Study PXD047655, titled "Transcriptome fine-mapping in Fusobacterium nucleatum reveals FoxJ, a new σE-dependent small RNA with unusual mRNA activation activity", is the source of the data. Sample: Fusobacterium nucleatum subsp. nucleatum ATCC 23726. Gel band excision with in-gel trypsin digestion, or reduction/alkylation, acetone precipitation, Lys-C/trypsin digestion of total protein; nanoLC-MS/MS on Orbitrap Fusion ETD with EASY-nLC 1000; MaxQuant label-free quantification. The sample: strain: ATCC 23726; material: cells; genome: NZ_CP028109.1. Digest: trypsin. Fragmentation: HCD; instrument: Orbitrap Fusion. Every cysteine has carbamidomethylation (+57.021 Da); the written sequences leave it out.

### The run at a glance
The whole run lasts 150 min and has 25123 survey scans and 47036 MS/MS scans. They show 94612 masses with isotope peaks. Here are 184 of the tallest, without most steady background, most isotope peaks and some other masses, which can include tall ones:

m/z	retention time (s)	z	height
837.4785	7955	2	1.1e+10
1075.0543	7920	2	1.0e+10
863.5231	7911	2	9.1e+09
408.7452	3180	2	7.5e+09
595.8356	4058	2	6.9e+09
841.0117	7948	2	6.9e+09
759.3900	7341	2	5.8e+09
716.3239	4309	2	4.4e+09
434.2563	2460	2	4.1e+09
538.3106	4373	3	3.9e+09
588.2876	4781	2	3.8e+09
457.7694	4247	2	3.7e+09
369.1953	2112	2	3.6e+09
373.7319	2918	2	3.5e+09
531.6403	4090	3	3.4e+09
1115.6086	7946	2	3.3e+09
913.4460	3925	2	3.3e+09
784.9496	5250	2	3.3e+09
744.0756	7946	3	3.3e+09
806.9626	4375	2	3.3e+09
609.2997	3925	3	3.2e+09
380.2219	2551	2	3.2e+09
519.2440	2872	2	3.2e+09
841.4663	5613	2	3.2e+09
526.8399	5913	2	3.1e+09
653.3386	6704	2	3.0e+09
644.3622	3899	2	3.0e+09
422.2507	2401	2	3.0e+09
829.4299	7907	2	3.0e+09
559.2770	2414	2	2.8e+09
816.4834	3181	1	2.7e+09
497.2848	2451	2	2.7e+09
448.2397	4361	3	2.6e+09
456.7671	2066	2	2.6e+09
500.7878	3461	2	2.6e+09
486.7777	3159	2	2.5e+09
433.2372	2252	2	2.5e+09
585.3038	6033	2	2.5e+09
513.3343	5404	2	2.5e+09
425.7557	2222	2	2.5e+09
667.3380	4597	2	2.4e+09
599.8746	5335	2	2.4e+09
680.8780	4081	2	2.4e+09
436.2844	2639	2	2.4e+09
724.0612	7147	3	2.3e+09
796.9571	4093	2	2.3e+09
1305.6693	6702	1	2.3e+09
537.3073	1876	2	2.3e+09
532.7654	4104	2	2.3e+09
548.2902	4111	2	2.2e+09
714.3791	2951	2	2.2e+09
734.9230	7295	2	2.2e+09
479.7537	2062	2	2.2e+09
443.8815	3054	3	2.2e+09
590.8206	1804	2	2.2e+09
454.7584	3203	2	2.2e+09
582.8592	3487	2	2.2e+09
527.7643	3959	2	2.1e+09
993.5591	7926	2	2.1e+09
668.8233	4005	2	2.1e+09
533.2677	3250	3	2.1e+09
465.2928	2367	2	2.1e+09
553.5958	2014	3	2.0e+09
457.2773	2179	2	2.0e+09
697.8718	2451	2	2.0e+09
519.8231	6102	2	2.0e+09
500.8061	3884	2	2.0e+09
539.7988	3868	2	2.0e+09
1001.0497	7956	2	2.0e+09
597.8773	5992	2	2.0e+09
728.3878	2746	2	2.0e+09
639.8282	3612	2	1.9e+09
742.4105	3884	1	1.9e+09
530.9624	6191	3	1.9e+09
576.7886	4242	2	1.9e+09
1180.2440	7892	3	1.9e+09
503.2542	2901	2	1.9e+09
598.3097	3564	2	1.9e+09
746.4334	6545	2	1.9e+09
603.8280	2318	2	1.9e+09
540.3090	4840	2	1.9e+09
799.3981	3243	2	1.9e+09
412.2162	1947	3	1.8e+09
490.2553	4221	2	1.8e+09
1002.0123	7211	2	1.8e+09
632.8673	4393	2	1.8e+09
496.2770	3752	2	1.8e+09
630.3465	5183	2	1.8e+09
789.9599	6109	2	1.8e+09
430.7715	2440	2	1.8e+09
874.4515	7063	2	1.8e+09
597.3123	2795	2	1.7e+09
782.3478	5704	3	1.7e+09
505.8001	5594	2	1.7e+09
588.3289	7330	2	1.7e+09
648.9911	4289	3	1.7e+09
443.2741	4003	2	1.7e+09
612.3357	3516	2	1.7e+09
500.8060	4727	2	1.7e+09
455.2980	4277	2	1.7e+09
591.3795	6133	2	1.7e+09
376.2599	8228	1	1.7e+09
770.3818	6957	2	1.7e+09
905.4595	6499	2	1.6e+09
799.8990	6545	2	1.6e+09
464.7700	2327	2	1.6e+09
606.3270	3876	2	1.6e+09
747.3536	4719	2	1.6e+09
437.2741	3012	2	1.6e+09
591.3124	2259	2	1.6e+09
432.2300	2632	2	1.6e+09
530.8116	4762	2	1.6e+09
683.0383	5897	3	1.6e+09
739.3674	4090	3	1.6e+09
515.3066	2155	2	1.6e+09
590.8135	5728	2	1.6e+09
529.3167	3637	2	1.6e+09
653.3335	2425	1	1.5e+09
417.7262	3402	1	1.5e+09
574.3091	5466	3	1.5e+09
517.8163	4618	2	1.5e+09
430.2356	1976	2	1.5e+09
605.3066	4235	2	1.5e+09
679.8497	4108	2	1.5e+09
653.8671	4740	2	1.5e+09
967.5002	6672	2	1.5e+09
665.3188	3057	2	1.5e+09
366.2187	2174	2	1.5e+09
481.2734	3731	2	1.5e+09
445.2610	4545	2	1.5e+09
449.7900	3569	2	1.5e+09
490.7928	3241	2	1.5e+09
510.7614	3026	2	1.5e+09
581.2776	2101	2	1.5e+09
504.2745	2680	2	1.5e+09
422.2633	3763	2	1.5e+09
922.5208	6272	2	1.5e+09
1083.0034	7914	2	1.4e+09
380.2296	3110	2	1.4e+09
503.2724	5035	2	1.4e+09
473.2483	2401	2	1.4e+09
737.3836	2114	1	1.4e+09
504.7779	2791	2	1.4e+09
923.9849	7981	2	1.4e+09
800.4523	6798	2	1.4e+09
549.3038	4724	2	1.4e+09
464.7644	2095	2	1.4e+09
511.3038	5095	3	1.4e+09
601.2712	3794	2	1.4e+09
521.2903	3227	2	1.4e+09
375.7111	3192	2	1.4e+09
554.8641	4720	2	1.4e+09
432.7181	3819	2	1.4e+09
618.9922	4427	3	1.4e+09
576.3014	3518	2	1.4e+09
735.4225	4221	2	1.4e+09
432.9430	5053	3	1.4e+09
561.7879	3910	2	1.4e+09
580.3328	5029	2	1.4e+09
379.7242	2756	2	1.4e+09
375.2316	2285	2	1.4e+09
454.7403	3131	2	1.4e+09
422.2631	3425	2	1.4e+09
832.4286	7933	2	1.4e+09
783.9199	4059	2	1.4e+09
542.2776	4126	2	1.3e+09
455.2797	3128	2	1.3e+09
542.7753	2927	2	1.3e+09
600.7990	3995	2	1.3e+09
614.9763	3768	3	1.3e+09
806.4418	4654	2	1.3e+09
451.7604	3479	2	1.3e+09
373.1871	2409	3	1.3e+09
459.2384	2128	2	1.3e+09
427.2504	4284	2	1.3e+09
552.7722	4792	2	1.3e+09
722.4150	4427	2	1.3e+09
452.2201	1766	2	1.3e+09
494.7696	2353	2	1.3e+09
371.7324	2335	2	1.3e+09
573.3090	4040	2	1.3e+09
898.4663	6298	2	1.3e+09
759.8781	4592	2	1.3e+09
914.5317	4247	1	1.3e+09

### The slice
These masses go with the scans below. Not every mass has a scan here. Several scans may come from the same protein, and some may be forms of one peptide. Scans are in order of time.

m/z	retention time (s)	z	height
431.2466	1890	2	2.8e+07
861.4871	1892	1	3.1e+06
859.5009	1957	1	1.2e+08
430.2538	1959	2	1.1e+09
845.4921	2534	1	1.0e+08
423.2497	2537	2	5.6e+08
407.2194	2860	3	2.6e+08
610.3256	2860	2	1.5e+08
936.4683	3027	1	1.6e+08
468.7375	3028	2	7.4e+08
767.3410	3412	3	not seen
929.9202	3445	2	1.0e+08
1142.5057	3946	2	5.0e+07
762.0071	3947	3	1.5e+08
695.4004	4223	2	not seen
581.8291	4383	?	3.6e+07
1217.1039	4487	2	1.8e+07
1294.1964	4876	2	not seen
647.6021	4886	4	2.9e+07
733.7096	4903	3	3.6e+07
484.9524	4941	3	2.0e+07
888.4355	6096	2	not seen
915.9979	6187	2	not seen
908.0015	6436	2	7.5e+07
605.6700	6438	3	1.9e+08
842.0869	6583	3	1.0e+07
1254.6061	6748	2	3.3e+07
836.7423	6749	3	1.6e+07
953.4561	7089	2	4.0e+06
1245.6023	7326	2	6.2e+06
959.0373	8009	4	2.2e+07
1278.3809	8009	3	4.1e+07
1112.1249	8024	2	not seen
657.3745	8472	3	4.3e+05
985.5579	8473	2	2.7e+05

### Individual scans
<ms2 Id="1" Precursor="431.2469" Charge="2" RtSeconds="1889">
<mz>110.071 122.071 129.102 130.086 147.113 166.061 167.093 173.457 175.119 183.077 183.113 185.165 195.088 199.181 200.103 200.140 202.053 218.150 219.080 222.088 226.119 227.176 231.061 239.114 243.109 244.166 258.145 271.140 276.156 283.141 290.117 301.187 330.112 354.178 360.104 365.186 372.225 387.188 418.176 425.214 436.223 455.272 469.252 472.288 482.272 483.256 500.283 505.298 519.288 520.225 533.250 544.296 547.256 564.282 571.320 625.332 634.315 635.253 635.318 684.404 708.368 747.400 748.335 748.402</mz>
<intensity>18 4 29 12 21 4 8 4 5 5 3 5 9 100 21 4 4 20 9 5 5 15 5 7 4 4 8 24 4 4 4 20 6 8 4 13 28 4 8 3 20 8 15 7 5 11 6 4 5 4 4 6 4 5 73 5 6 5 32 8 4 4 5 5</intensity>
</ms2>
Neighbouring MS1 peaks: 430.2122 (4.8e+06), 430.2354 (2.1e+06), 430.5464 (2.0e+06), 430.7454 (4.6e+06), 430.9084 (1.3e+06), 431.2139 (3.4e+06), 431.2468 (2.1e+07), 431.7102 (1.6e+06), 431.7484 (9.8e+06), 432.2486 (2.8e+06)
Candidate: LIAQAM[Oxidation]AK (0.99)
Source protein: Chaperonin GroEL (groEL, Q8R5X7)
Interpreted peaks:
147.11 → y1
218.15 → y2
365.19 → y3
436.22 → y4
564.28 → y5
635.32 → y6
748.40 → y7
227.18 → b2
129.10 → y1-H2O
130.09 → y1-NH3
200.14 → y2-H2O
301.19 → y3-CH4SO
372.23 → y4-CH4SO
500.28 → y5-CH4SO
547.26 → y5-NH3
571.32 → y6-CH4SO
684.40 → y7-CH4SO
199.18 → a2
271.14 → internal AQA
290.12 → internal AM[Oxidation]A
418.18 → internal AQAM[Oxidation]

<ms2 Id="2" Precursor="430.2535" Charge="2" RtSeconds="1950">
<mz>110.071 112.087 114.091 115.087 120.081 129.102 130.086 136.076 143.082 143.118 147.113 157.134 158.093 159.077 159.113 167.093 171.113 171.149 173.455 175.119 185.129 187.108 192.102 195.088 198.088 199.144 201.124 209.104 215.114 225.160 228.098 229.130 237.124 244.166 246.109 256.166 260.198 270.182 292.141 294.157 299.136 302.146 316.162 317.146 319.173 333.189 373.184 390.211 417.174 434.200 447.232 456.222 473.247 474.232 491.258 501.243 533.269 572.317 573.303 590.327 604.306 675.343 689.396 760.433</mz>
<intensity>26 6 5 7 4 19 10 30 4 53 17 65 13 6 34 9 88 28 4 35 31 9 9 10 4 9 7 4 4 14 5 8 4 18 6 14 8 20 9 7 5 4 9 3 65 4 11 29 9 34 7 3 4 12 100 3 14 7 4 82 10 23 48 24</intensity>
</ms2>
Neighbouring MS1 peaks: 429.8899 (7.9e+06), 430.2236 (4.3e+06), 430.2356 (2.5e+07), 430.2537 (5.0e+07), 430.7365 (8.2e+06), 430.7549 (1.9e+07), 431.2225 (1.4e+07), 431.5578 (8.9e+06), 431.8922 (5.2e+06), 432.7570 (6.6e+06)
Candidate: VAVVTGSAR (0.99)
Source protein: 3-oxoacyl-[acyl-carrier-protein] reductase (fabG, D5RE93)
Interpreted peaks:
175.12 → y1
333.19 → y3
390.21 → y4
491.26 → y5
590.33 → y6
689.40 → y7
760.43 → y8
171.11 → b2
270.18 → b3
158.09 → y1-NH3
229.13 → y2-NH3
316.16 → y3-NH3
373.18 → y4-NH3
473.25 → y5-H2O
474.23 → y5-NH3
237.12 → y5-H2O²⁺
572.32 → y6-H2O
573.30 → y6-NH3
143.12 → a2
159.08 → internal TG
171.15 → internal VV-CO
199.14 → internal VV
201.12 → internal VT
228.10 → internal TGS-H2O
246.11 → internal TGS
317.15 → internal TGSA
112.09 → imm(R-NH3)
Likely co-fragmented peptide: AIAAVDSGR, 2+, precursor 430.24. Ions: b2 185.13, b3 256.17, y3 319.17, y4 434.20, y5 533.27, y6 604.31, y7 675.34

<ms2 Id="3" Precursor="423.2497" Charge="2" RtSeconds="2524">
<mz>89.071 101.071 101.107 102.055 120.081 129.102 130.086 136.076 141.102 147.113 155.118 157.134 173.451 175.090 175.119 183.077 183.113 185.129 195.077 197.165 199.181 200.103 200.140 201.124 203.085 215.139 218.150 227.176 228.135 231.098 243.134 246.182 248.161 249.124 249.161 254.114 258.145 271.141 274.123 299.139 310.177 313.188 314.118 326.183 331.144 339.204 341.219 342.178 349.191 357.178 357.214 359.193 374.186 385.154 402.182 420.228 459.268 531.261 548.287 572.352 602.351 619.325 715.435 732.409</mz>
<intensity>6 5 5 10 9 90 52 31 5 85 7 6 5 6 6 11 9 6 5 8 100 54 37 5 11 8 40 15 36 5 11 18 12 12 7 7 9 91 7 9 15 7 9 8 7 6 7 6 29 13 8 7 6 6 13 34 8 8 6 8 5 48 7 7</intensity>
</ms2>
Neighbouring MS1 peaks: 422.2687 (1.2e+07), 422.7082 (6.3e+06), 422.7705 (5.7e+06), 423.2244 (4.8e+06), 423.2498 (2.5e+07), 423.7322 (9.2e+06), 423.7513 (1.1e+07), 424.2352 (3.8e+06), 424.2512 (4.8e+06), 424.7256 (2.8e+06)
Against scan 1, the neutral mass is about 15.99 Da lighter. The peaks in common include that scan's b2, y1 and y2. Moved by the same mass: that scan's y3 to 349.19, y4 to 420.23, y5 to 548.29, y6 to 619.33, y7 to 732.41.
Candidate: LIAQAMAK (0.99)
Source protein: Chaperonin GroEL (groEL, Q8R5X7)
Interpreted peaks:
147.11 → y1
218.15 → y2
349.19 → y3
420.23 → y4
548.29 → y5
619.33 → y6
732.41 → y7
227.18 → b2
129.10 → y1-H2O
130.09 → y1-NH3
200.14 → y2-H2O
201.12 → y2-NH3
531.26 → y5-NH3
199.18 → a2
271.14 → internal AQA
274.12 → internal AMA
313.19 → internal IAQ
331.14 → internal QAM
402.18 → internal AQAM
101.07 → imm(Q)
101.11 → imm(K)

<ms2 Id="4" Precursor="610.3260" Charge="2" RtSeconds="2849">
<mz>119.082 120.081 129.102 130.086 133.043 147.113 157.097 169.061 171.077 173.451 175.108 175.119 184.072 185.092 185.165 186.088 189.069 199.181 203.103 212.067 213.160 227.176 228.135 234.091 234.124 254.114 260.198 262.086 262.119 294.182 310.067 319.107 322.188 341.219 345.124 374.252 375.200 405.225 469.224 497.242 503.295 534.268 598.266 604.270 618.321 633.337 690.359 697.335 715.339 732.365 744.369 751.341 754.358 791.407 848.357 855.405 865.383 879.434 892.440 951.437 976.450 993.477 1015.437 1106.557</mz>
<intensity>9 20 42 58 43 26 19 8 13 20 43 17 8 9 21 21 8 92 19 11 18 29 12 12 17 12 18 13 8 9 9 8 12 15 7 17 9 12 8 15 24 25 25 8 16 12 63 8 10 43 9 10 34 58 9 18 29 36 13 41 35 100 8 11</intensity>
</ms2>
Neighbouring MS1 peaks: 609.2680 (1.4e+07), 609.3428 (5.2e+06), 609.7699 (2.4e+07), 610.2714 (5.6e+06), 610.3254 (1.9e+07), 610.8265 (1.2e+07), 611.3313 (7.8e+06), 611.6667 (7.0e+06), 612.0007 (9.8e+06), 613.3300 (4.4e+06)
Candidate: IINFNDEARK (0.99)
Source protein: Chaperonin GroEL (groEL, Q8R5X7)
Interpreted peaks:
147.11 → y1
374.25 → y3
503.30 → y4
618.32 → y5
732.37 → y6
879.43 → y7
993.48 → y8
497.24 → y8²⁺
1106.56 → y9
227.18 → b2
341.22 → b3
129.10 → y1-H2O
130.09 → y1-NH3
715.34 → y6-NH3
976.45 → y8-NH3
199.18 → a2
120.08 → imm(F)
Likely co-fragmented peptide: TTCTGVEM[Oxidation]FR, 2+, precursor 609.27. Ions: y1 175.12, b2 203.10, y2 322.19, y3 469.22, y4 598.27, y5 697.34, y6 754.36, y7 855.41, y8 1015.44

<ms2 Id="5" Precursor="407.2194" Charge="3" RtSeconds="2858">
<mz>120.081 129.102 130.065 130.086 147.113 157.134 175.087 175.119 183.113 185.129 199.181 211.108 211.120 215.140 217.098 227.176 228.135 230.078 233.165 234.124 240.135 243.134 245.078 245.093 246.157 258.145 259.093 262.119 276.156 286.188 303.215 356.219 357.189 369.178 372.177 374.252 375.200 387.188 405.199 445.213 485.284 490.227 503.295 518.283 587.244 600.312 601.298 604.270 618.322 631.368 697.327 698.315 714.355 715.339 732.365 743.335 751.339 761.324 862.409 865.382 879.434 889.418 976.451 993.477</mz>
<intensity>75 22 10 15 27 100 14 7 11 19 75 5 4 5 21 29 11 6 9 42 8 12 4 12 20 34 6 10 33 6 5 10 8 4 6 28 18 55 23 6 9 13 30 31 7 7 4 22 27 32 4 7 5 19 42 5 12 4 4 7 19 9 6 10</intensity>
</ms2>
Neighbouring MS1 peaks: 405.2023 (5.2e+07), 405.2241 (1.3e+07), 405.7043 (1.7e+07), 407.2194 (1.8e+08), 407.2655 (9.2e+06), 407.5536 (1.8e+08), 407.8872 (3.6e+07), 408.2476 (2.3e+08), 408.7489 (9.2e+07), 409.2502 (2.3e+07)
The same neutral mass as scan 4, in a different charge state and at about the same time. Recurring here: scan 4's b2, y1, y3, y4, y5, y6, y7 and y8.
Candidate: IINFNDEARK (0.99)
Source protein: Chaperonin GroEL (groEL, Q8R5X7)
Interpreted peaks:
147.11 → y1
303.22 → y2
374.25 → y3
503.30 → y4
618.32 → y5
732.37 → y6
879.43 → y7
993.48 → y8
227.18 → b2
129.10 → y1-H2O
130.09 → y1-NH3
286.19 → y2-NH3
485.28 → y4-H2O
600.31 → y5-H2O
601.30 → y5-NH3
714.36 → y6-H2O
715.34 → y6-NH3
862.41 → y7-NH3
976.45 → y8-NH3
199.18 → a2
357.19 → internal EAR
120.08 → imm(F)

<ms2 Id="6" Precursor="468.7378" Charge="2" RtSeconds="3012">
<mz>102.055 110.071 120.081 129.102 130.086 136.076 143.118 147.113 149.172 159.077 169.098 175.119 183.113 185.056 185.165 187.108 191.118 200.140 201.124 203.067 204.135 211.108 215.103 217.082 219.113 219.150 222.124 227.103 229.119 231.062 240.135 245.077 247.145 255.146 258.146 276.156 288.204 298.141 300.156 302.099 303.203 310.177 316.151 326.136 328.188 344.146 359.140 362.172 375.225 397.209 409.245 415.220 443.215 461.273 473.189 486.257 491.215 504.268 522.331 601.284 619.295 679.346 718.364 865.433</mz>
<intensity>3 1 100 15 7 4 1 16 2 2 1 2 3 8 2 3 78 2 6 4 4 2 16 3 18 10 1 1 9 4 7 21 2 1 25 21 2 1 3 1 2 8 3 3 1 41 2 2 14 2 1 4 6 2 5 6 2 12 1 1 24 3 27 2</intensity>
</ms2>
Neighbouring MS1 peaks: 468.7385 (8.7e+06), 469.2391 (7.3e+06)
Candidate: AFVDEVEK (0.99)
Source protein: 3-oxoacyl-[acyl-carrier-protein] reductase (fabG, D5RE93)
Interpreted peaks:
147.11 → y1
276.16 → y2
375.23 → y3
504.27 → y4
619.30 → y5
718.36 → y6
865.43 → y7
219.11 → b2
129.10 → y1-H2O
130.09 → y1-NH3
258.15 → y2-H2O
486.26 → y4-H2O
601.28 → y5-H2O
191.12 → a2
187.11 → internal VD-CO
201.12 → internal EV-CO
211.11 → internal EV-H2O
215.10 → internal VD
217.08 → internal DE-CO
219.15 → internal FV-CO
229.12 → internal EV
245.08 → internal DE
247.15 → internal FV
326.14 → internal VDE-H2O
344.15 → internal VDE
362.17 → internal FVD
443.22 → internal VDEV
473.19 → internal DEVE
491.22 → internal FVDE
102.06 → imm(E)
120.08 → imm(F)

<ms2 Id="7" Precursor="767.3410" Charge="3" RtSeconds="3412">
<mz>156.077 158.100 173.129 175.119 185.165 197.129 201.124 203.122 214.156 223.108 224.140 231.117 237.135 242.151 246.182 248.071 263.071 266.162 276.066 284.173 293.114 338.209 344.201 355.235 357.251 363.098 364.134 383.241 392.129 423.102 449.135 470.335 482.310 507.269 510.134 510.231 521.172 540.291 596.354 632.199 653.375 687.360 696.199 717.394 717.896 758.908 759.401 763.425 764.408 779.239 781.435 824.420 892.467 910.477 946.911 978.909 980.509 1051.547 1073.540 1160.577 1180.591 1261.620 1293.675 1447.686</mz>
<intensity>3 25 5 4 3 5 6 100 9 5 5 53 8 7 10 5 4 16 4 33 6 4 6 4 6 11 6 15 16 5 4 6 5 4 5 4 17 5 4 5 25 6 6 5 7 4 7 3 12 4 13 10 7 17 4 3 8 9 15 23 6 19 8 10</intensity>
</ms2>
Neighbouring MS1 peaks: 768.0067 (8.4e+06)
Candidate: MVISCDM[Oxidation]GETSYEQGNVVHK (0.99)
Source protein: 3-oxoacyl-[acyl-carrier-protein] reductase (fabG, D5RE93)
Interpreted peaks:
284.17 → y2
383.24 → y3
482.31 → y4
596.35 → y5
653.38 → y6
781.44 → y7
910.48 → y8
1073.54 → y9
1160.58 → y10
1261.62 → y11
1447.69 → y13
978.91 → y17²⁺
231.12 → b2
344.20 → b3
266.16 → y2-H2O
764.41 → y7-NH3
892.47 → y8-H2O
946.91 → y17-CH4SO²⁺
203.12 → a2
173.13 → internal IS-CO
201.12 → internal IS
237.14 → internal VH
248.07 → internal SC
263.07 → internal DM[Oxidation]
276.07 → internal CD
293.11 → internal YE
363.10 → internal SCD
423.10 → internal CDM[Oxidation]
449.14 → internal DM[Oxidation]GE
510.13 → internal SCDM[Oxidation]

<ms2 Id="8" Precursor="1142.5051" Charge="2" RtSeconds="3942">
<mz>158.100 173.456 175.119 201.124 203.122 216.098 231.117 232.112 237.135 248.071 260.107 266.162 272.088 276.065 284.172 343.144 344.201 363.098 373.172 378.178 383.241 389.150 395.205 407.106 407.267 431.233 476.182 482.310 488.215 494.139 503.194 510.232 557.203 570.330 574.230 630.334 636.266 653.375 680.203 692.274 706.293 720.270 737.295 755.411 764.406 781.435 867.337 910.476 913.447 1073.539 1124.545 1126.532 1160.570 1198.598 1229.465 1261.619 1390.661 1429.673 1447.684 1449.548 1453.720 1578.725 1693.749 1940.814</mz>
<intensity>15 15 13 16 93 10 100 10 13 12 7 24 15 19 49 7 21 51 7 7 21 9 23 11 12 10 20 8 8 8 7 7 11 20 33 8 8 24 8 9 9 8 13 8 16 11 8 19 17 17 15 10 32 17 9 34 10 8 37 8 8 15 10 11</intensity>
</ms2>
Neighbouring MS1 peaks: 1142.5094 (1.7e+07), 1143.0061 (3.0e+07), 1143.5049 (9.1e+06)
Compared with scan 7, this peptide measures about 16.01 Da lighter. Recurring here: that scan's y4, y6, y7, y8, y9, y10, y11 and y13.
Candidate: MVISCDMGETSYEQGNVVHK (0.99)
Source protein: 3-oxoacyl-[acyl-carrier-protein] reductase (fabG, D5RE93)
Interpreted peaks:
284.17 → y2
383.24 → y3
482.31 → y4
653.38 → y6
781.44 → y7
910.48 → y8
1073.54 → y9
1160.57 → y10
1261.62 → y11
1390.66 → y12
1447.68 → y13
1578.73 → y14
1693.75 → y15
1940.81 → y17
231.12 → b2
344.20 → b3
431.23 → b4
706.29 → b6
266.16 → y2-H2O
764.41 → y7-NH3
1429.67 → y13-H2O
203.12 → a2
201.12 → internal IS
237.14 → internal VH
248.07 → internal SC
276.07 → internal CD
363.10 → internal SCD
407.11 → internal CDM
476.18 → internal ISCD
494.14 → internal SCDM

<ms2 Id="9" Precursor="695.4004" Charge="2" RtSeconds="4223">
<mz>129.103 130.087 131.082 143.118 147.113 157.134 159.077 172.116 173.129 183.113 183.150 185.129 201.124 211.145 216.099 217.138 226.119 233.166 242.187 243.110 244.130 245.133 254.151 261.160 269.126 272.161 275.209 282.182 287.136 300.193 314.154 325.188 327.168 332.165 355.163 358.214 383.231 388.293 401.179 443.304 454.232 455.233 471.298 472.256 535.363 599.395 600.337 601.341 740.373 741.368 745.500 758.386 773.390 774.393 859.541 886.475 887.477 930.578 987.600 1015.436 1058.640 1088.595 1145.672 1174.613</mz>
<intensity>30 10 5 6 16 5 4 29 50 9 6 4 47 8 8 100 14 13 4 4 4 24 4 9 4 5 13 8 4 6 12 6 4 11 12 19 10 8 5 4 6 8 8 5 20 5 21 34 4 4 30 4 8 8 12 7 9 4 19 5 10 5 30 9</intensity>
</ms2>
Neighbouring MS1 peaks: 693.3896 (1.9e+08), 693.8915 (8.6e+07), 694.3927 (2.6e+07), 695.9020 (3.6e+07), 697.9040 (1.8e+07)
Candidate: MLSAGANPIFLKK (0.99)
Source protein: Chaperonin GroEL (groEL, Q8R5X7)
Interpreted peaks:
147.11 → y1
275.21 → y2
388.29 → y3
535.36 → y4
745.50 → y6
859.54 → y7
930.58 → y8
987.60 → y9
1058.64 → y10
1145.67 → y11
245.13 → b2
332.17 → b3
129.10 → y1-H2O
130.09 → y1-NH3
314.15 → b3-H2O
217.14 → a2
216.10 → internal SAG
243.11 → internal GAN
254.15 → internal LSA-H2O
272.16 → internal LSA
287.14 → internal SAGA
325.19 → internal NPI
358.21 → internal PIF
471.30 → internal PIFL
472.26 → internal NPIF
599.40 → internal PIFLK

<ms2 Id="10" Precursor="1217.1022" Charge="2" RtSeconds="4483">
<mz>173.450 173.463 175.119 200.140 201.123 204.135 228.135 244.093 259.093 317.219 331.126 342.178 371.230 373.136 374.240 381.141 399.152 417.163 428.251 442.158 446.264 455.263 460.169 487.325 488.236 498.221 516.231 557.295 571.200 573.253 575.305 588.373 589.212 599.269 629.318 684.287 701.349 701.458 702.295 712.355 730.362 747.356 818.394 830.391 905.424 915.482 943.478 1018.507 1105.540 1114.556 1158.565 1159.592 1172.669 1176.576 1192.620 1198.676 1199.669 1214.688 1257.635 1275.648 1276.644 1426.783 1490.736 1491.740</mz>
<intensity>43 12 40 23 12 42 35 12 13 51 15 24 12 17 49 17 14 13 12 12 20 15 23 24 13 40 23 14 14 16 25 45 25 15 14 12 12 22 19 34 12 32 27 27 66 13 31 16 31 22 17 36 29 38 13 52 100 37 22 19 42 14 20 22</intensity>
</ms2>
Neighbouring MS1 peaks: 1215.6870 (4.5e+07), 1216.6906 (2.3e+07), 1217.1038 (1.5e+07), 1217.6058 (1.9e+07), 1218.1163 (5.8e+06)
Candidate: KIESNEEISQVASISAGDEEIGK (0.99)
Source protein: Chaperonin GroEL (groEL, Q8R5X7)
Interpreted peaks:
204.14 → y2
317.22 → y3
446.26 → y4
575.31 → y5
747.36 → y7
818.39 → y8
905.42 → y9
1018.51 → y10
1105.54 → y11
1176.58 → y12
1275.65 → y13
1490.74 → y15
371.23 → b3
701.35 → b6
830.39 → b7
943.48 → b8
1158.57 → b10
1257.64 → b11
629.32 → b11²⁺
428.25 → y4-H2O
557.30 → y5-H2O
915.48 → a8
244.09 → internal AGD
331.13 → internal ESN
373.14 → internal NEE
460.17 → internal ESNE
1491.74 → y15 M+1

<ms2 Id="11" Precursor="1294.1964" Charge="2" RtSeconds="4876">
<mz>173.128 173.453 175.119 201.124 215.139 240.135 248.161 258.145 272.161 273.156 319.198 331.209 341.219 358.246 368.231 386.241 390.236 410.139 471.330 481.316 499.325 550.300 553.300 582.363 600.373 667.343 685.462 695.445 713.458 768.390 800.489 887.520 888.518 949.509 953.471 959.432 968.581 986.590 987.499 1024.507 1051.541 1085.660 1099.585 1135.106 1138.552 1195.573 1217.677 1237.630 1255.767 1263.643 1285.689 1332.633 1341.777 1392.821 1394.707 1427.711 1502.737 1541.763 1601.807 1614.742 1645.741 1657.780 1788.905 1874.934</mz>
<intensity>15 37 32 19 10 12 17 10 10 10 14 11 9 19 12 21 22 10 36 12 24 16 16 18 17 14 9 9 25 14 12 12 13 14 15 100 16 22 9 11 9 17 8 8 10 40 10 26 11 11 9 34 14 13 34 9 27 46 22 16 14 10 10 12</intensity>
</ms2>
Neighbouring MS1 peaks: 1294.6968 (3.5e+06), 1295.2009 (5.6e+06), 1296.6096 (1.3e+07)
Candidate: KGSIITLSSVVGLHGNAGQTNYAATK (0.99)
Source protein: 3-oxoacyl-[acyl-carrier-protein] reductase (fabG, D5RE93)
Interpreted peaks:
248.16 → y2
319.20 → y3
390.24 → y4
553.30 → y5
667.34 → y6
768.39 → y7
953.47 → y9
1024.51 → y10
1138.55 → y11
1195.57 → y12
1332.63 → y13
1502.74 → y15
1601.81 → y16
1874.93 → y19
273.16 → b3
386.24 → b4
499.33 → b5
600.37 → b6
713.46 → b7
800.49 → b8
887.52 → b9
986.59 → b10
1085.66 → b11
1255.77 → b13
1392.82 → b14
1099.59 → b22²⁺
1135.11 → b23²⁺
1427.71 → y14-H2O
368.23 → b4-H2O
481.32 → b5-H2O
582.36 → b6-H2O
695.45 → b7-H2O
968.58 → b10-H2O
358.25 → a4
471.33 → a5
685.46 → a7
1285.69 → p-NH3²⁺
173.13 → internal SI-CO
201.12 → internal SI
215.14 → internal IT
240.14 → internal GSI-H2O
258.15 → internal GSI

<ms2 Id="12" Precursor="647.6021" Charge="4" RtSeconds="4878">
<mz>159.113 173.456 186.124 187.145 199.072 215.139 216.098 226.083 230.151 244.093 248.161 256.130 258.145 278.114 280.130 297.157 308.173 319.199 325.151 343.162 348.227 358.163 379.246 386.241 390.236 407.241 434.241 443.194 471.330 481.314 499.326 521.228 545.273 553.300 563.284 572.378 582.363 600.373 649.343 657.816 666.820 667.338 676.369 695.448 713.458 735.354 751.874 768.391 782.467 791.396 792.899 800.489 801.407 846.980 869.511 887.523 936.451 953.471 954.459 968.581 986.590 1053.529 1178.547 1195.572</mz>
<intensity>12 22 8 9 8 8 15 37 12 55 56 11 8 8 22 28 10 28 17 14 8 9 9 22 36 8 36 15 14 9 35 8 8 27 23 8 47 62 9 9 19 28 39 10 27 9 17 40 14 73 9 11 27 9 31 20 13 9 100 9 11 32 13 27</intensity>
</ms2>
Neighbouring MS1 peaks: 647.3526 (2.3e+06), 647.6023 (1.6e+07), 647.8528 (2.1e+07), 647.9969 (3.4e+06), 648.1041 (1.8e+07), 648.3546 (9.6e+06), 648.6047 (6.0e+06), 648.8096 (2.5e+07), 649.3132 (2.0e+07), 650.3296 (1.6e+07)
The same neutral mass as scan 11, at another charge and at about the same time. Recurring here: scan 11's y2, y3, y4, y5, y6, y7, y9 and y12.
Candidate: KGSIITLSSVVGLHGNAGQTNYAATK (0.99)
Source protein: 3-oxoacyl-[acyl-carrier-protein] reductase (fabG, D5RE93)
Interpreted peaks:
248.16 → y2
319.20 → y3
390.24 → y4
553.30 → y5
667.34 → y6
768.39 → y7
953.47 → y9
1195.57 → y12
666.82 → y13²⁺
751.87 → y15²⁺
801.41 → y16²⁺
186.12 → b2
386.24 → b4
499.33 → b5
600.37 → b6
713.46 → b7
800.49 → b8
887.52 → b9
986.59 → b10
230.15 → y2-H2O
936.45 → y9-NH3
1178.55 → y12-NH3
657.82 → y13-H2O²⁺
792.90 → y16-NH3²⁺
256.13 → b3-NH3
481.31 → b5-H2O
582.36 → b6-H2O
695.45 → b7-H2O
348.23 → b7-H2O²⁺
869.51 → b9-H2O
968.58 → b10-H2O
471.33 → a5
572.38 → a6
187.15 → internal IT-CO
215.14 → internal IT
216.10 → internal TN
258.15 → internal GSI
278.11 → internal NY
308.17 → internal GLH
407.24 → internal VGLH

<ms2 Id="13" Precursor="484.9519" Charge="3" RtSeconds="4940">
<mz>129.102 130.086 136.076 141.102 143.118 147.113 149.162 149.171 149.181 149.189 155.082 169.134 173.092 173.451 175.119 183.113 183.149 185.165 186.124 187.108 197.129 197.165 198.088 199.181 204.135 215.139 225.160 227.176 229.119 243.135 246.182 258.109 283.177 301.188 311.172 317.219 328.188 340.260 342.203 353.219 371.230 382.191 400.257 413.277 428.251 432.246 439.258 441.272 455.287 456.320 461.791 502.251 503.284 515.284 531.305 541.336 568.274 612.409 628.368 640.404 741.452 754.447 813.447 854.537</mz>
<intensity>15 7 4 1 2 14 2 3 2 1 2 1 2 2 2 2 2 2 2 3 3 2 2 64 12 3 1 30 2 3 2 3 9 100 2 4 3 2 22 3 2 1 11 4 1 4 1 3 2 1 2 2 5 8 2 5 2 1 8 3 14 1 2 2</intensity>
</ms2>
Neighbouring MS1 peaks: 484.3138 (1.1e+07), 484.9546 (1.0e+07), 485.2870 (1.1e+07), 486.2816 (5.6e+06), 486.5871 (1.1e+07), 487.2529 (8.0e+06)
Candidate: KLEIGVNT[Dehydrated]LADAVK (0.35); alternatively anything else (0.65)
Source protein: Chaperonin GroEL (groEL, Q8R5X7), if the peptide is right
Interpreted peaks:
147.11 → y1
246.18 → y2
317.22 → y3
432.25 → y4
503.28 → y5
813.45 → y8
371.23 → b3
541.34 → b5
640.40 → b6
754.45 → b7
129.10 → y1-H2O
130.09 → y1-NH3
225.16 → b2-NH3
353.22 → b3-H2O
612.41 → a6

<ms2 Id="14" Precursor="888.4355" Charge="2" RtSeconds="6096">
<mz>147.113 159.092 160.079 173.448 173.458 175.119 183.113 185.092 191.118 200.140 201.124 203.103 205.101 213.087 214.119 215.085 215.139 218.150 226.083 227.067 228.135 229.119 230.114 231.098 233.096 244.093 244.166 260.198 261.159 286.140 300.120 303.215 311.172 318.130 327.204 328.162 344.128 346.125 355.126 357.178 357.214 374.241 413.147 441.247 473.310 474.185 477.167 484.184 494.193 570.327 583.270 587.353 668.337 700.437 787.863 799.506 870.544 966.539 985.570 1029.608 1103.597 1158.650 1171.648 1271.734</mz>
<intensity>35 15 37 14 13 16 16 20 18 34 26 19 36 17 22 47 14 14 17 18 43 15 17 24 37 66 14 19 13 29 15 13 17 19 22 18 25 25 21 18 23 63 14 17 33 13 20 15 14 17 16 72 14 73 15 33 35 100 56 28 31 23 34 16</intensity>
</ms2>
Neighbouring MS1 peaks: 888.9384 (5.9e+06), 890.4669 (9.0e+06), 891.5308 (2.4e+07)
Candidate: MTEDQWDAVINVNLK (0.99)
Source protein: 3-oxoacyl-[acyl-carrier-protein] reductase (fabG, D5RE93)
Interpreted peaks:
147.11 → y1
260.20 → y2
374.24 → y3
473.31 → y4
587.35 → y5
700.44 → y6
799.51 → y7
870.54 → y8
985.57 → y9
1171.65 → y10
233.10 → b2
477.17 → b4
357.21 → y3-NH3
570.33 → y5-NH3
215.09 → b2-H2O
344.13 → b3-H2O
205.10 → a2
286.14 → internal DAV
327.20 → internal VIN
328.16 → internal NVN
346.13 → internal TED
441.25 → internal INVN
474.19 → internal TEDQ
159.09 → imm(W)

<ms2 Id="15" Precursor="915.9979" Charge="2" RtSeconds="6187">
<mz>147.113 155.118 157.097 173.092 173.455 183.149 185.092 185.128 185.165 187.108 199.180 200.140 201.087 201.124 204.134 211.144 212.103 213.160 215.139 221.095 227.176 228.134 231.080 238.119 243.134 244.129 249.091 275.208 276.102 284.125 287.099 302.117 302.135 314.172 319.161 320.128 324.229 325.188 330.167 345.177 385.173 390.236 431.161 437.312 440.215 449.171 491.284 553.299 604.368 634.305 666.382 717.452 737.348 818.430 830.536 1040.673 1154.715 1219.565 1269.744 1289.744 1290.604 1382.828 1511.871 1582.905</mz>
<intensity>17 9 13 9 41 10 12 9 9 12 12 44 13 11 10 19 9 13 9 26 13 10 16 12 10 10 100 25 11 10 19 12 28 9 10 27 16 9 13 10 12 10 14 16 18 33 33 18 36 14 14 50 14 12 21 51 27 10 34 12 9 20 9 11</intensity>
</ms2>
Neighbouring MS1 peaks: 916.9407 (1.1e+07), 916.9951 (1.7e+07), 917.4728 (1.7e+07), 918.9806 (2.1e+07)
Candidate: M[Oxidation]TAELDNPLILLTDKK (0.99)
Source protein: Chaperonin GroEL (groEL, Q8R5X7)
Interpreted peaks:
147.11 → y1
275.21 → y2
390.24 → y3
491.28 → y4
604.37 → y5
717.45 → y6
830.54 → y7
1040.67 → y9
1154.72 → y10
1269.74 → y11
1382.83 → y12
1511.87 → y13
1582.91 → y14
249.09 → b2
320.13 → b3
449.17 → b4
185.09 → b2-CH4SO
231.08 → b2-H2O
302.12 → b3-H2O
385.17 → b4-CH4SO
431.16 → b4-H2O
221.10 → a2
173.09 → internal TA
183.15 → internal PL-CO
199.18 → internal LI-CO
201.09 → internal AE
211.14 → internal PL
212.10 → internal NP
215.14 → internal LT
227.18 → internal LI
243.13 → internal EL
244.13 → internal DK
284.13 → internal TAE-H2O
302.14 → internal TAE
314.17 → internal AEL
324.23 → internal PLI
325.19 → internal NPL
330.17 → internal LTD
345.18 → internal TDK
437.31 → internal PLIL
440.22 → internal LDNP

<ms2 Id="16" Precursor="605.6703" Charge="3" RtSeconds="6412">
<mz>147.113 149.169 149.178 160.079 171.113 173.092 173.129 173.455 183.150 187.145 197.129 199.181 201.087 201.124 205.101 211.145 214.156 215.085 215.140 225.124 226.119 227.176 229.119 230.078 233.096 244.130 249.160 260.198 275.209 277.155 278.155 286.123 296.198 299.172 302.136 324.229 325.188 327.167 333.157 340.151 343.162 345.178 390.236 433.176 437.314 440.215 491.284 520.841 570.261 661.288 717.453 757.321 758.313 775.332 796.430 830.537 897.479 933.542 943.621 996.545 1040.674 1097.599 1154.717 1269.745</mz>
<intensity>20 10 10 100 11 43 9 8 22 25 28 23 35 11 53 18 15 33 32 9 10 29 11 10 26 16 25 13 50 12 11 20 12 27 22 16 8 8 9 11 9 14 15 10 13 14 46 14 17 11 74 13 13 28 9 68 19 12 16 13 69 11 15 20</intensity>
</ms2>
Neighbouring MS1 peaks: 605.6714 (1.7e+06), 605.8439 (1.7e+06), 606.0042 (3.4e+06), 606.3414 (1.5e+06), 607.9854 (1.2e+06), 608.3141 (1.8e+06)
Compared with scan 15, the neutral mass is about 15.99 Da lighter. Recurring here: scan 15's y2, y3, y4, y6, y7, y9, y10 and y11. Shifted by that mass: scan 15's b2 to 233.10, b4 to 433.18.
Candidate: MTAELDNPLILLTDKK (0.99)
Source protein: Chaperonin GroEL (groEL, Q8R5X7)
Interpreted peaks:
147.11 → y1
275.21 → y2
390.24 → y3
491.28 → y4
717.45 → y6
830.54 → y7
943.62 → y8
1040.67 → y9
520.84 → y9²⁺
1154.72 → y10
1269.75 → y11
233.10 → b2
433.18 → b4
661.29 → b6
775.33 → b7
215.09 → b2-H2O
286.12 → b3-H2O
757.32 → b7-H2O
205.10 → a2
173.09 → internal TA
183.15 → internal PL-CO
187.15 → internal LT-CO
197.13 → internal LT-H2O
199.18 → internal LI-CO
201.09 → internal AE
201.12 → internal LD-CO
211.15 → internal PL
215.14 → internal LT
227.18 → internal LI
229.12 → internal LD
230.08 → internal DN
244.13 → internal DK
302.14 → internal TAE
324.23 → internal PLI
325.19 → internal NPL
327.17 → internal TDK-H2O
343.16 → internal LDN
345.18 → internal TDK
437.31 → internal PLIL
440.22 → internal LDNP

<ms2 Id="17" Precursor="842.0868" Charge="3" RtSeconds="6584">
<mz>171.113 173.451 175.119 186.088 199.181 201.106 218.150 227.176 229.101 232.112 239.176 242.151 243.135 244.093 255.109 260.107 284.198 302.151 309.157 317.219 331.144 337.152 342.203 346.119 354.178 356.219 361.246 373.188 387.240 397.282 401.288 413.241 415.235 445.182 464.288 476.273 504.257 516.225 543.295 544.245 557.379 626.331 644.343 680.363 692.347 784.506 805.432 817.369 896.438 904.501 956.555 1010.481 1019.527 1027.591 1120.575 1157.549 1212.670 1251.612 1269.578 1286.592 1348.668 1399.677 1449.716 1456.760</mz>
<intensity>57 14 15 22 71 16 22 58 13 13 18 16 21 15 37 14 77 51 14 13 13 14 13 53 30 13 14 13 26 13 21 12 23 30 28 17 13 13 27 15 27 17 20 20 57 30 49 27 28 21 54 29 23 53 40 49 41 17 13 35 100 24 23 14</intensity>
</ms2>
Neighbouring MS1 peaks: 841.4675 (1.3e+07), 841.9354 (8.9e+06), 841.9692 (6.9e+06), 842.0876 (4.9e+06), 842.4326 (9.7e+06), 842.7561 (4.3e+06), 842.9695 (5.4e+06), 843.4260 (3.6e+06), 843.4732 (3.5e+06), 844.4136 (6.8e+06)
Candidate: ANCVAP[Oxidation]GFIQTPMTDVLSEDTIK isolated at M+1 (0.65); alternatively ANCVAPGFIQTPM[Oxidation]TDVLSEDTIK isolated at M+1 (0.25)
Source protein: 3-oxoacyl-[acyl-carrier-protein] reductase (fabG, D5RE93)
Interpreted peaks, taking the likeliest candidate:
361.25 → y3
476.27 → y4
692.35 → y6
805.43 → y7
904.50 → y8
1019.53 → y9
1120.58 → y10
1251.61 → y11
1348.67 → y12
1449.72 → y13
186.09 → b2
346.12 → b3
516.23 → b5
1157.55 → b11-H2O
331.14 → internal CVA
544.25 → internal PMTDV

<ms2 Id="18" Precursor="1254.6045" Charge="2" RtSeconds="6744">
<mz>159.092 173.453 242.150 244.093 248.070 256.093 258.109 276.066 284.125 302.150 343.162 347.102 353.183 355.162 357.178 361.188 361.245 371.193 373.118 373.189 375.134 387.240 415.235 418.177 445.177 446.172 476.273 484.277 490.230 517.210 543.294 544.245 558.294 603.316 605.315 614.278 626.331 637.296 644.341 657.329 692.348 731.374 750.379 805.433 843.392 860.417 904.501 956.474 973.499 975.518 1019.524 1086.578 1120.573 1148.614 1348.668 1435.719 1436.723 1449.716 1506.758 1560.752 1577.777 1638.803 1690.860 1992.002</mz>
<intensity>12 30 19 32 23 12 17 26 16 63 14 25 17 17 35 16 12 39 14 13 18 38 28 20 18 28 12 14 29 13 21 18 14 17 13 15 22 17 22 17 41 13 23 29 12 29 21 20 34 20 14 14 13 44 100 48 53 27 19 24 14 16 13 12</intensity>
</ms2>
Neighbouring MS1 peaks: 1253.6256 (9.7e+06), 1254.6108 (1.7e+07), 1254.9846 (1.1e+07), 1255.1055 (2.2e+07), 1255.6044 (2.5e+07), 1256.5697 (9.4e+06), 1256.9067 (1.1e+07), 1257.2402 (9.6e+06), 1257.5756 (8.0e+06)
Candidate: AN[Deamidated]CVAPGFIQTPMTDVLSEDTIK (0.98)
Source protein: 3-oxoacyl-[acyl-carrier-protein] reductase (fabG, D5RE93)
Interpreted peaks:
361.25 → y3
476.27 → y4
605.32 → y5
692.35 → y6
805.43 → y7
904.50 → y8
1019.52 → y9
1120.57 → y10
1348.67 → y12
1449.72 → y13
1577.78 → y14
1690.86 → y15
1992.00 → y18
347.10 → b3
446.17 → b4
517.21 → b5
1560.75 → y14-NH3
418.18 → a4
302.15 → internal PGF
373.19 → internal APGF
375.13 → internal N[Deamidated]CV
415.24 → internal PGFI
445.18 → internal PMTD
543.29 → internal PGFIQ
544.25 → internal PMTDV
644.34 → internal PGFIQT
657.33 → internal PMTDVL

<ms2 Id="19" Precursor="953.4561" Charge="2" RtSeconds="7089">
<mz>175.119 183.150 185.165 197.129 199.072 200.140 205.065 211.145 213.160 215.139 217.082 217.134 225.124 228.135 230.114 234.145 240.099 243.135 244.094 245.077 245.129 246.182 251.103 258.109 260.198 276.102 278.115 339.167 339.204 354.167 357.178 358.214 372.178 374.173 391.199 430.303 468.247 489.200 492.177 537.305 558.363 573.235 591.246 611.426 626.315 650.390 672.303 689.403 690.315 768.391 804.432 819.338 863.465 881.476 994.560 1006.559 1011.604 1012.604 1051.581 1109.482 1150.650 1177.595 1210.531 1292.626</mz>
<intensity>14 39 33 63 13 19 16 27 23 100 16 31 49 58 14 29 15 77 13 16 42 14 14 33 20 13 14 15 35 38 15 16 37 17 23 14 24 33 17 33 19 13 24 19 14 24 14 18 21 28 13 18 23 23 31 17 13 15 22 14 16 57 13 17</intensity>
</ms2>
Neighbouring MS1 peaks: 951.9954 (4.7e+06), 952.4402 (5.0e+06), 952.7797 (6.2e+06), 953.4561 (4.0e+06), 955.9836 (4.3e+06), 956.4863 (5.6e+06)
Candidate: EIELEDPFEN[Deamidated]MGAALVK (0.99)
Source protein: Chaperonin GroEL (groEL, Q8R5X7)
Interpreted peaks:
246.18 → y2
430.30 → y4
558.36 → y6
689.40 → y7
804.43 → y8
1177.60 → y11
1292.63 → y12
243.14 → b2
372.18 → b3
225.12 → b2-H2O
354.17 → b3-H2O
215.14 → a2
374.17 → internal PFE
489.20 → internal EDPF

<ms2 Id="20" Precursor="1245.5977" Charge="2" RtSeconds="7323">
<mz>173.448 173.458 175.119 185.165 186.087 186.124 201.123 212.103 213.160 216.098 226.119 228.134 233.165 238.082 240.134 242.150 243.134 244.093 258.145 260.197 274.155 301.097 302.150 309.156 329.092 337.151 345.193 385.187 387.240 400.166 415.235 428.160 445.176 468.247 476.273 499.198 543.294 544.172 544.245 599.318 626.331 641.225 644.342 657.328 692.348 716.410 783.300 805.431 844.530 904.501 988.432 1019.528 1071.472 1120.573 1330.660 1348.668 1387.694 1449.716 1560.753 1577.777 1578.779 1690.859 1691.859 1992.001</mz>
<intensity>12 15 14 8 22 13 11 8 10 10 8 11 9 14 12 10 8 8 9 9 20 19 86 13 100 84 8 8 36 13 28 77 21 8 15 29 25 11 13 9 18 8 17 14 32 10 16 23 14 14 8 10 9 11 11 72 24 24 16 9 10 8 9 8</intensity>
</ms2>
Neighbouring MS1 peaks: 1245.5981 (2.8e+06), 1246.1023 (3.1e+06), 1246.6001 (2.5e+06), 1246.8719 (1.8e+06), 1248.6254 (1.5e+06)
Against scan 18, the neutral mass is about 18.01 Da lighter. The peaks in common include that scan's y8, y9, y10, y12, y13, y14, y15 and y18. Moved by the same mass: that scan's b3 to 329.09, b4 to 428.16, b5 to 499.20.
Candidate: AN[Ammonia-loss]CVAPGFIQTPMTDVLSEDTIK (0.70); alternatively anything else (0.30)
Source protein: 3-oxoacyl-[acyl-carrier-protein] reductase (fabG, D5RE93), if the peptide is right
Interpreted peaks:
260.20 → y2
476.27 → y4
692.35 → y6
805.43 → y7
904.50 → y8
1019.53 → y9
1120.57 → y10
1348.67 → y12
1449.72 → y13
1577.78 → y14
1690.86 → y15
1992.00 → y18
329.09 → b3
428.16 → b4
499.20 → b5
1330.66 → y12-H2O
1560.75 → y14-NH3
301.10 → a3
400.17 → a4
185.17 → internal VL-CO
201.12 → internal LS
213.16 → internal VL
226.12 → internal APG
242.15 → internal IQ
302.15 → internal PGF
415.24 → internal PGFI
445.18 → internal PMTD
543.29 → internal PGFIQ
544.25 → internal PMTDV
644.34 → internal PGFIQT
657.33 → internal PMTDVL
1578.78 → y14 M+1
1691.86 → y15 M+1

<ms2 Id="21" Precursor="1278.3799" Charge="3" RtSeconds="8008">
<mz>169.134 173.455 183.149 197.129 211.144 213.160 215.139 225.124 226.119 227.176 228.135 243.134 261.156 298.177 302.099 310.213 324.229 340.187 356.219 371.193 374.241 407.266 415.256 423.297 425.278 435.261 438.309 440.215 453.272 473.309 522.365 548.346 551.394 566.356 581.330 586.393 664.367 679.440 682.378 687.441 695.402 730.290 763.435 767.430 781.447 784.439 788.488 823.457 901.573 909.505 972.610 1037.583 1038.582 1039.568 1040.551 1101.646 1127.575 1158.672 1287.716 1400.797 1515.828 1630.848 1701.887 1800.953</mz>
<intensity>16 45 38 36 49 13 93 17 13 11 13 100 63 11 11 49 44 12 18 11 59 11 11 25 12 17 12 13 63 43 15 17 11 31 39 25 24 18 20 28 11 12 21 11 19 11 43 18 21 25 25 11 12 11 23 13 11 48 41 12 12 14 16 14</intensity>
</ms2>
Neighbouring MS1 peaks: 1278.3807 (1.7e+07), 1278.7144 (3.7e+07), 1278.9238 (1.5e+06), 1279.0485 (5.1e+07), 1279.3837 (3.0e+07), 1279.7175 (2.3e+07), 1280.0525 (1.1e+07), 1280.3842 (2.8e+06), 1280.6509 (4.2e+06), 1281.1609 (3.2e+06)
Candidate: ELLPLLEQTVQMSKPVLIVADDIEGEALTTLVINK (0.99)
Source protein: Chaperonin GroEL (groEL, Q8R5X7)
Interpreted peaks:
261.16 → y2
374.24 → y3
473.31 → y4
586.39 → y5
687.44 → y6
788.49 → y7
901.57 → y8
972.61 → y9
1101.65 → y10
1158.67 → y11
1287.72 → y12
1400.80 → y13
1515.83 → y14
1630.85 → y15
1701.89 → y16
1800.95 → y17
243.13 → b2
356.22 → b3
453.27 → b4
566.36 → b5
679.44 → b6
1037.58 → b9
225.12 → b2-H2O
435.26 → b4-H2O
548.35 → b5-H2O
215.14 → a2
425.28 → a4
169.13 → internal PV-CO
183.15 → internal LP-CO
197.13 → internal PV
211.14 → internal LP
213.16 → internal VL
227.18 → internal LL
228.14 → internal VQ
302.10 → internal ADD
310.21 → internal PVL
324.23 → internal LLP
371.19 → internal LEQ
415.26 → internal TTLV
423.30 → internal PVLI
438.31 → internal KPVL
522.37 → internal PVLIV
581.33 → internal PLLEQ
682.38 → internal PLLEQT
1038.58 → b9 M+1

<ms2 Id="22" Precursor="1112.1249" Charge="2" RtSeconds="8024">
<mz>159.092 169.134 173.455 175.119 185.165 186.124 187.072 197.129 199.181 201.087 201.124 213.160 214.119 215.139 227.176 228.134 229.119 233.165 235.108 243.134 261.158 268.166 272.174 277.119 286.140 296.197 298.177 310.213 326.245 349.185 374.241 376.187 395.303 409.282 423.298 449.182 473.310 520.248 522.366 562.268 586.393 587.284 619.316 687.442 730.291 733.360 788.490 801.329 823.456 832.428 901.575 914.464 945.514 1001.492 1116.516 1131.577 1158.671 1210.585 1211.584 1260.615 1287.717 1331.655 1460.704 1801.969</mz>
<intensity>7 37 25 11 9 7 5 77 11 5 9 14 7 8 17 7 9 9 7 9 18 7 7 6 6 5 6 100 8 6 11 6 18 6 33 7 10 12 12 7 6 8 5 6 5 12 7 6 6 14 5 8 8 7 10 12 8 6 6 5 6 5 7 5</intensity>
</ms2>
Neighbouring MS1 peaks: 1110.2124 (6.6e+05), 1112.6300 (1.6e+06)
Against scan 21, the neutral mass is about 1609.88 Da lighter. The peaks in common include scan 21's y3, y4, y5, y6, y7, y8, y11 and y12.
Candidate: PVLIVADDIEGEALTTLVINK (0.99)
Source protein: Chaperonin GroEL (groEL, Q8R5X7)
Interpreted peaks:
261.16 → y2
374.24 → y3
473.31 → y4
586.39 → y5
687.44 → y6
788.49 → y7
901.58 → y8
1158.67 → y11
1287.72 → y12
197.13 → b2
310.21 → b3
423.30 → b4
522.37 → b5
823.46 → b8
169.13 → a2
395.30 → a4
185.17 → internal VL-CO
187.07 → internal AD
199.18 → internal LI-CO
201.09 → internal EA
201.12 → internal DI-CO
213.16 → internal VL
215.14 → internal LT
227.18 → internal LI
228.13 → internal IN
229.12 → internal DI
243.13 → internal IE
286.14 → internal VAD
326.25 → internal VLI

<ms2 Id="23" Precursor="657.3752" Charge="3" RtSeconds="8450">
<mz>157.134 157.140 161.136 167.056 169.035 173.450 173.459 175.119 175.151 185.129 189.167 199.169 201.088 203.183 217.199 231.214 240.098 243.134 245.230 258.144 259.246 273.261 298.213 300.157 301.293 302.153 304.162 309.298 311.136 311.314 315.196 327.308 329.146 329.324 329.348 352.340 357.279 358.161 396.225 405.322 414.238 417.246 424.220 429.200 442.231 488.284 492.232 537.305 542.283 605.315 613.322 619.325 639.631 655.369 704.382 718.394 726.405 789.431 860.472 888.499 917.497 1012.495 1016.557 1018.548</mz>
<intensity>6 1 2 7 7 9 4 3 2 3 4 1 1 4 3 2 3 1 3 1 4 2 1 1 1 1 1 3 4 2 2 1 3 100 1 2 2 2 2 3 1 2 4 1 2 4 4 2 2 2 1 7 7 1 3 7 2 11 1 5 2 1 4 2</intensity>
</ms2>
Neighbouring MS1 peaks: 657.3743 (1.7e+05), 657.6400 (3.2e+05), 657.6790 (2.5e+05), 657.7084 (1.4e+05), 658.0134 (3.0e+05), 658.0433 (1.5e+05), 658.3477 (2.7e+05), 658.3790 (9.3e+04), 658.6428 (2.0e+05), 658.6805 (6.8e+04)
Candidate: AILEDIAILTGGVVISEEK (0.90)
Source protein: a variant or close relative of Chaperonin GroEL (groEL, Q8R5X7)
Interpreted peaks:
492.23 → y4
605.32 → y5
704.38 → y6
860.47 → y8
917.50 → y9
1018.55 → y10
185.13 → b2
298.21 → b3
542.28 → b5
655.37 → b6
726.41 → b7
258.14 → y2-H2O
157.13 → a2
Likely co-fragmented peptide: EQAIIAEEAGAVAVMALER, 3+, precursor 657.68. Ions: y1 175.12, y2 304.16, b3 329.15, y3 417.25, b4 442.23, y4 488.28, y5 619.33, y6 718.39, y7 789.43, y8 888.50, b10 1012.50, y10 1016.56

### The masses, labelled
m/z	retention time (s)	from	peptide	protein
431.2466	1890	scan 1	LIAQAM[Oxidation]AK	groEL
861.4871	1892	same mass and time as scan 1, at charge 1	LIAQAM[Oxidation]AK	groEL
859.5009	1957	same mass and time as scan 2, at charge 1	VAVVTGSAR	fabG
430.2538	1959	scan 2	VAVVTGSAR	fabG
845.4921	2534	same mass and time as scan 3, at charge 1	LIAQAMAK	groEL
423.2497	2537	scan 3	LIAQAMAK	groEL
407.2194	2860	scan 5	IINFNDEARK	groEL
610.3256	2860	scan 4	IINFNDEARK	groEL
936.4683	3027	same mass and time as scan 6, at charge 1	AFVDEVEK	fabG
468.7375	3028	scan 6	AFVDEVEK	fabG
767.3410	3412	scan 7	MVISCDM[Oxidation]GETSYEQGNVVHK	fabG
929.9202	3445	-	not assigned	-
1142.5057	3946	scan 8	MVISCDMGETSYEQGNVVHK	fabG
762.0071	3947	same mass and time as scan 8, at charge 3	MVISCDMGETSYEQGNVVHK	fabG
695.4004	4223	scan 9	MLSAGANPIFLKK	groEL
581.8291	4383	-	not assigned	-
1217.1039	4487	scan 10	KIESNEEISQVASISAGDEEIGK	groEL
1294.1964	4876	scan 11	KGSIITLSSVVGLHGNAGQTNYAATK	fabG
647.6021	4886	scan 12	KGSIITLSSVVGLHGNAGQTNYAATK	fabG
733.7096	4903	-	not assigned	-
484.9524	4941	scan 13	KLEIGVNT[Dehydrated]LADAVK (only a guess)	groEL, if the peptide is right
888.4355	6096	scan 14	MTEDQWDAVINVNLK	fabG
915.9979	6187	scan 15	M[Oxidation]TAELDNPLILLTDKK	groEL
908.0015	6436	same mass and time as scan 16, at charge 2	MTAELDNPLILLTDKK	groEL
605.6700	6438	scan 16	MTAELDNPLILLTDKK	groEL
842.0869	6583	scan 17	ANCVAP[Oxidation]GFIQTPMTDVLSEDTIK isolated at M+1 (site uncertain)	fabG
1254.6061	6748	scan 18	AN[Deamidated]CVAPGFIQTPMTDVLSEDTIK	fabG
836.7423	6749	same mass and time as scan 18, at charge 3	AN[Deamidated]CVAPGFIQTPMTDVLSEDTIK	fabG
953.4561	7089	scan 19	EIELEDPFEN[Deamidated]MGAALVK	groEL
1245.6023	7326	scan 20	AN[Ammonia-loss]CVAPGFIQTPMTDVLSEDTIK (uncertain)	fabG, if the peptide is right
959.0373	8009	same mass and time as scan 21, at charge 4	ELLPLLEQTVQMSKPVLIVADDIEGEALTTLVINK	groEL
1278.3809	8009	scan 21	ELLPLLEQTVQMSKPVLIVADDIEGEALTTLVINK	groEL
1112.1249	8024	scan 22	PVLIVADDIEGEALTTLVINK	groEL
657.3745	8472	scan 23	AILEDIAILTGGVVISEEK	a variant or close relative of groEL
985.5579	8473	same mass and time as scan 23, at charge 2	AILEDIAILTGGVVISEEK	a variant or close relative of groEL

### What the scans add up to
- Scans 1, 3, 4, 5, 9, 10, 15, 16, 19, 21, 22 and 23: 9 peptides of Chaperonin GroEL (groEL, Q8R5X7) or of its close relatives. Scan 13 may belong here too.
- Scans 2, 6, 7, 8, 11, 12, 14, 17 and 18: 6 peptides of 3-oxoacyl-[acyl-carrier-protein] reductase (fabG, D5RE93). These scans cover residues 12-20, 37-56, 68-75, 98-112, 130-155 and 176-198 of its 243 residues. Scan 20 may belong here too.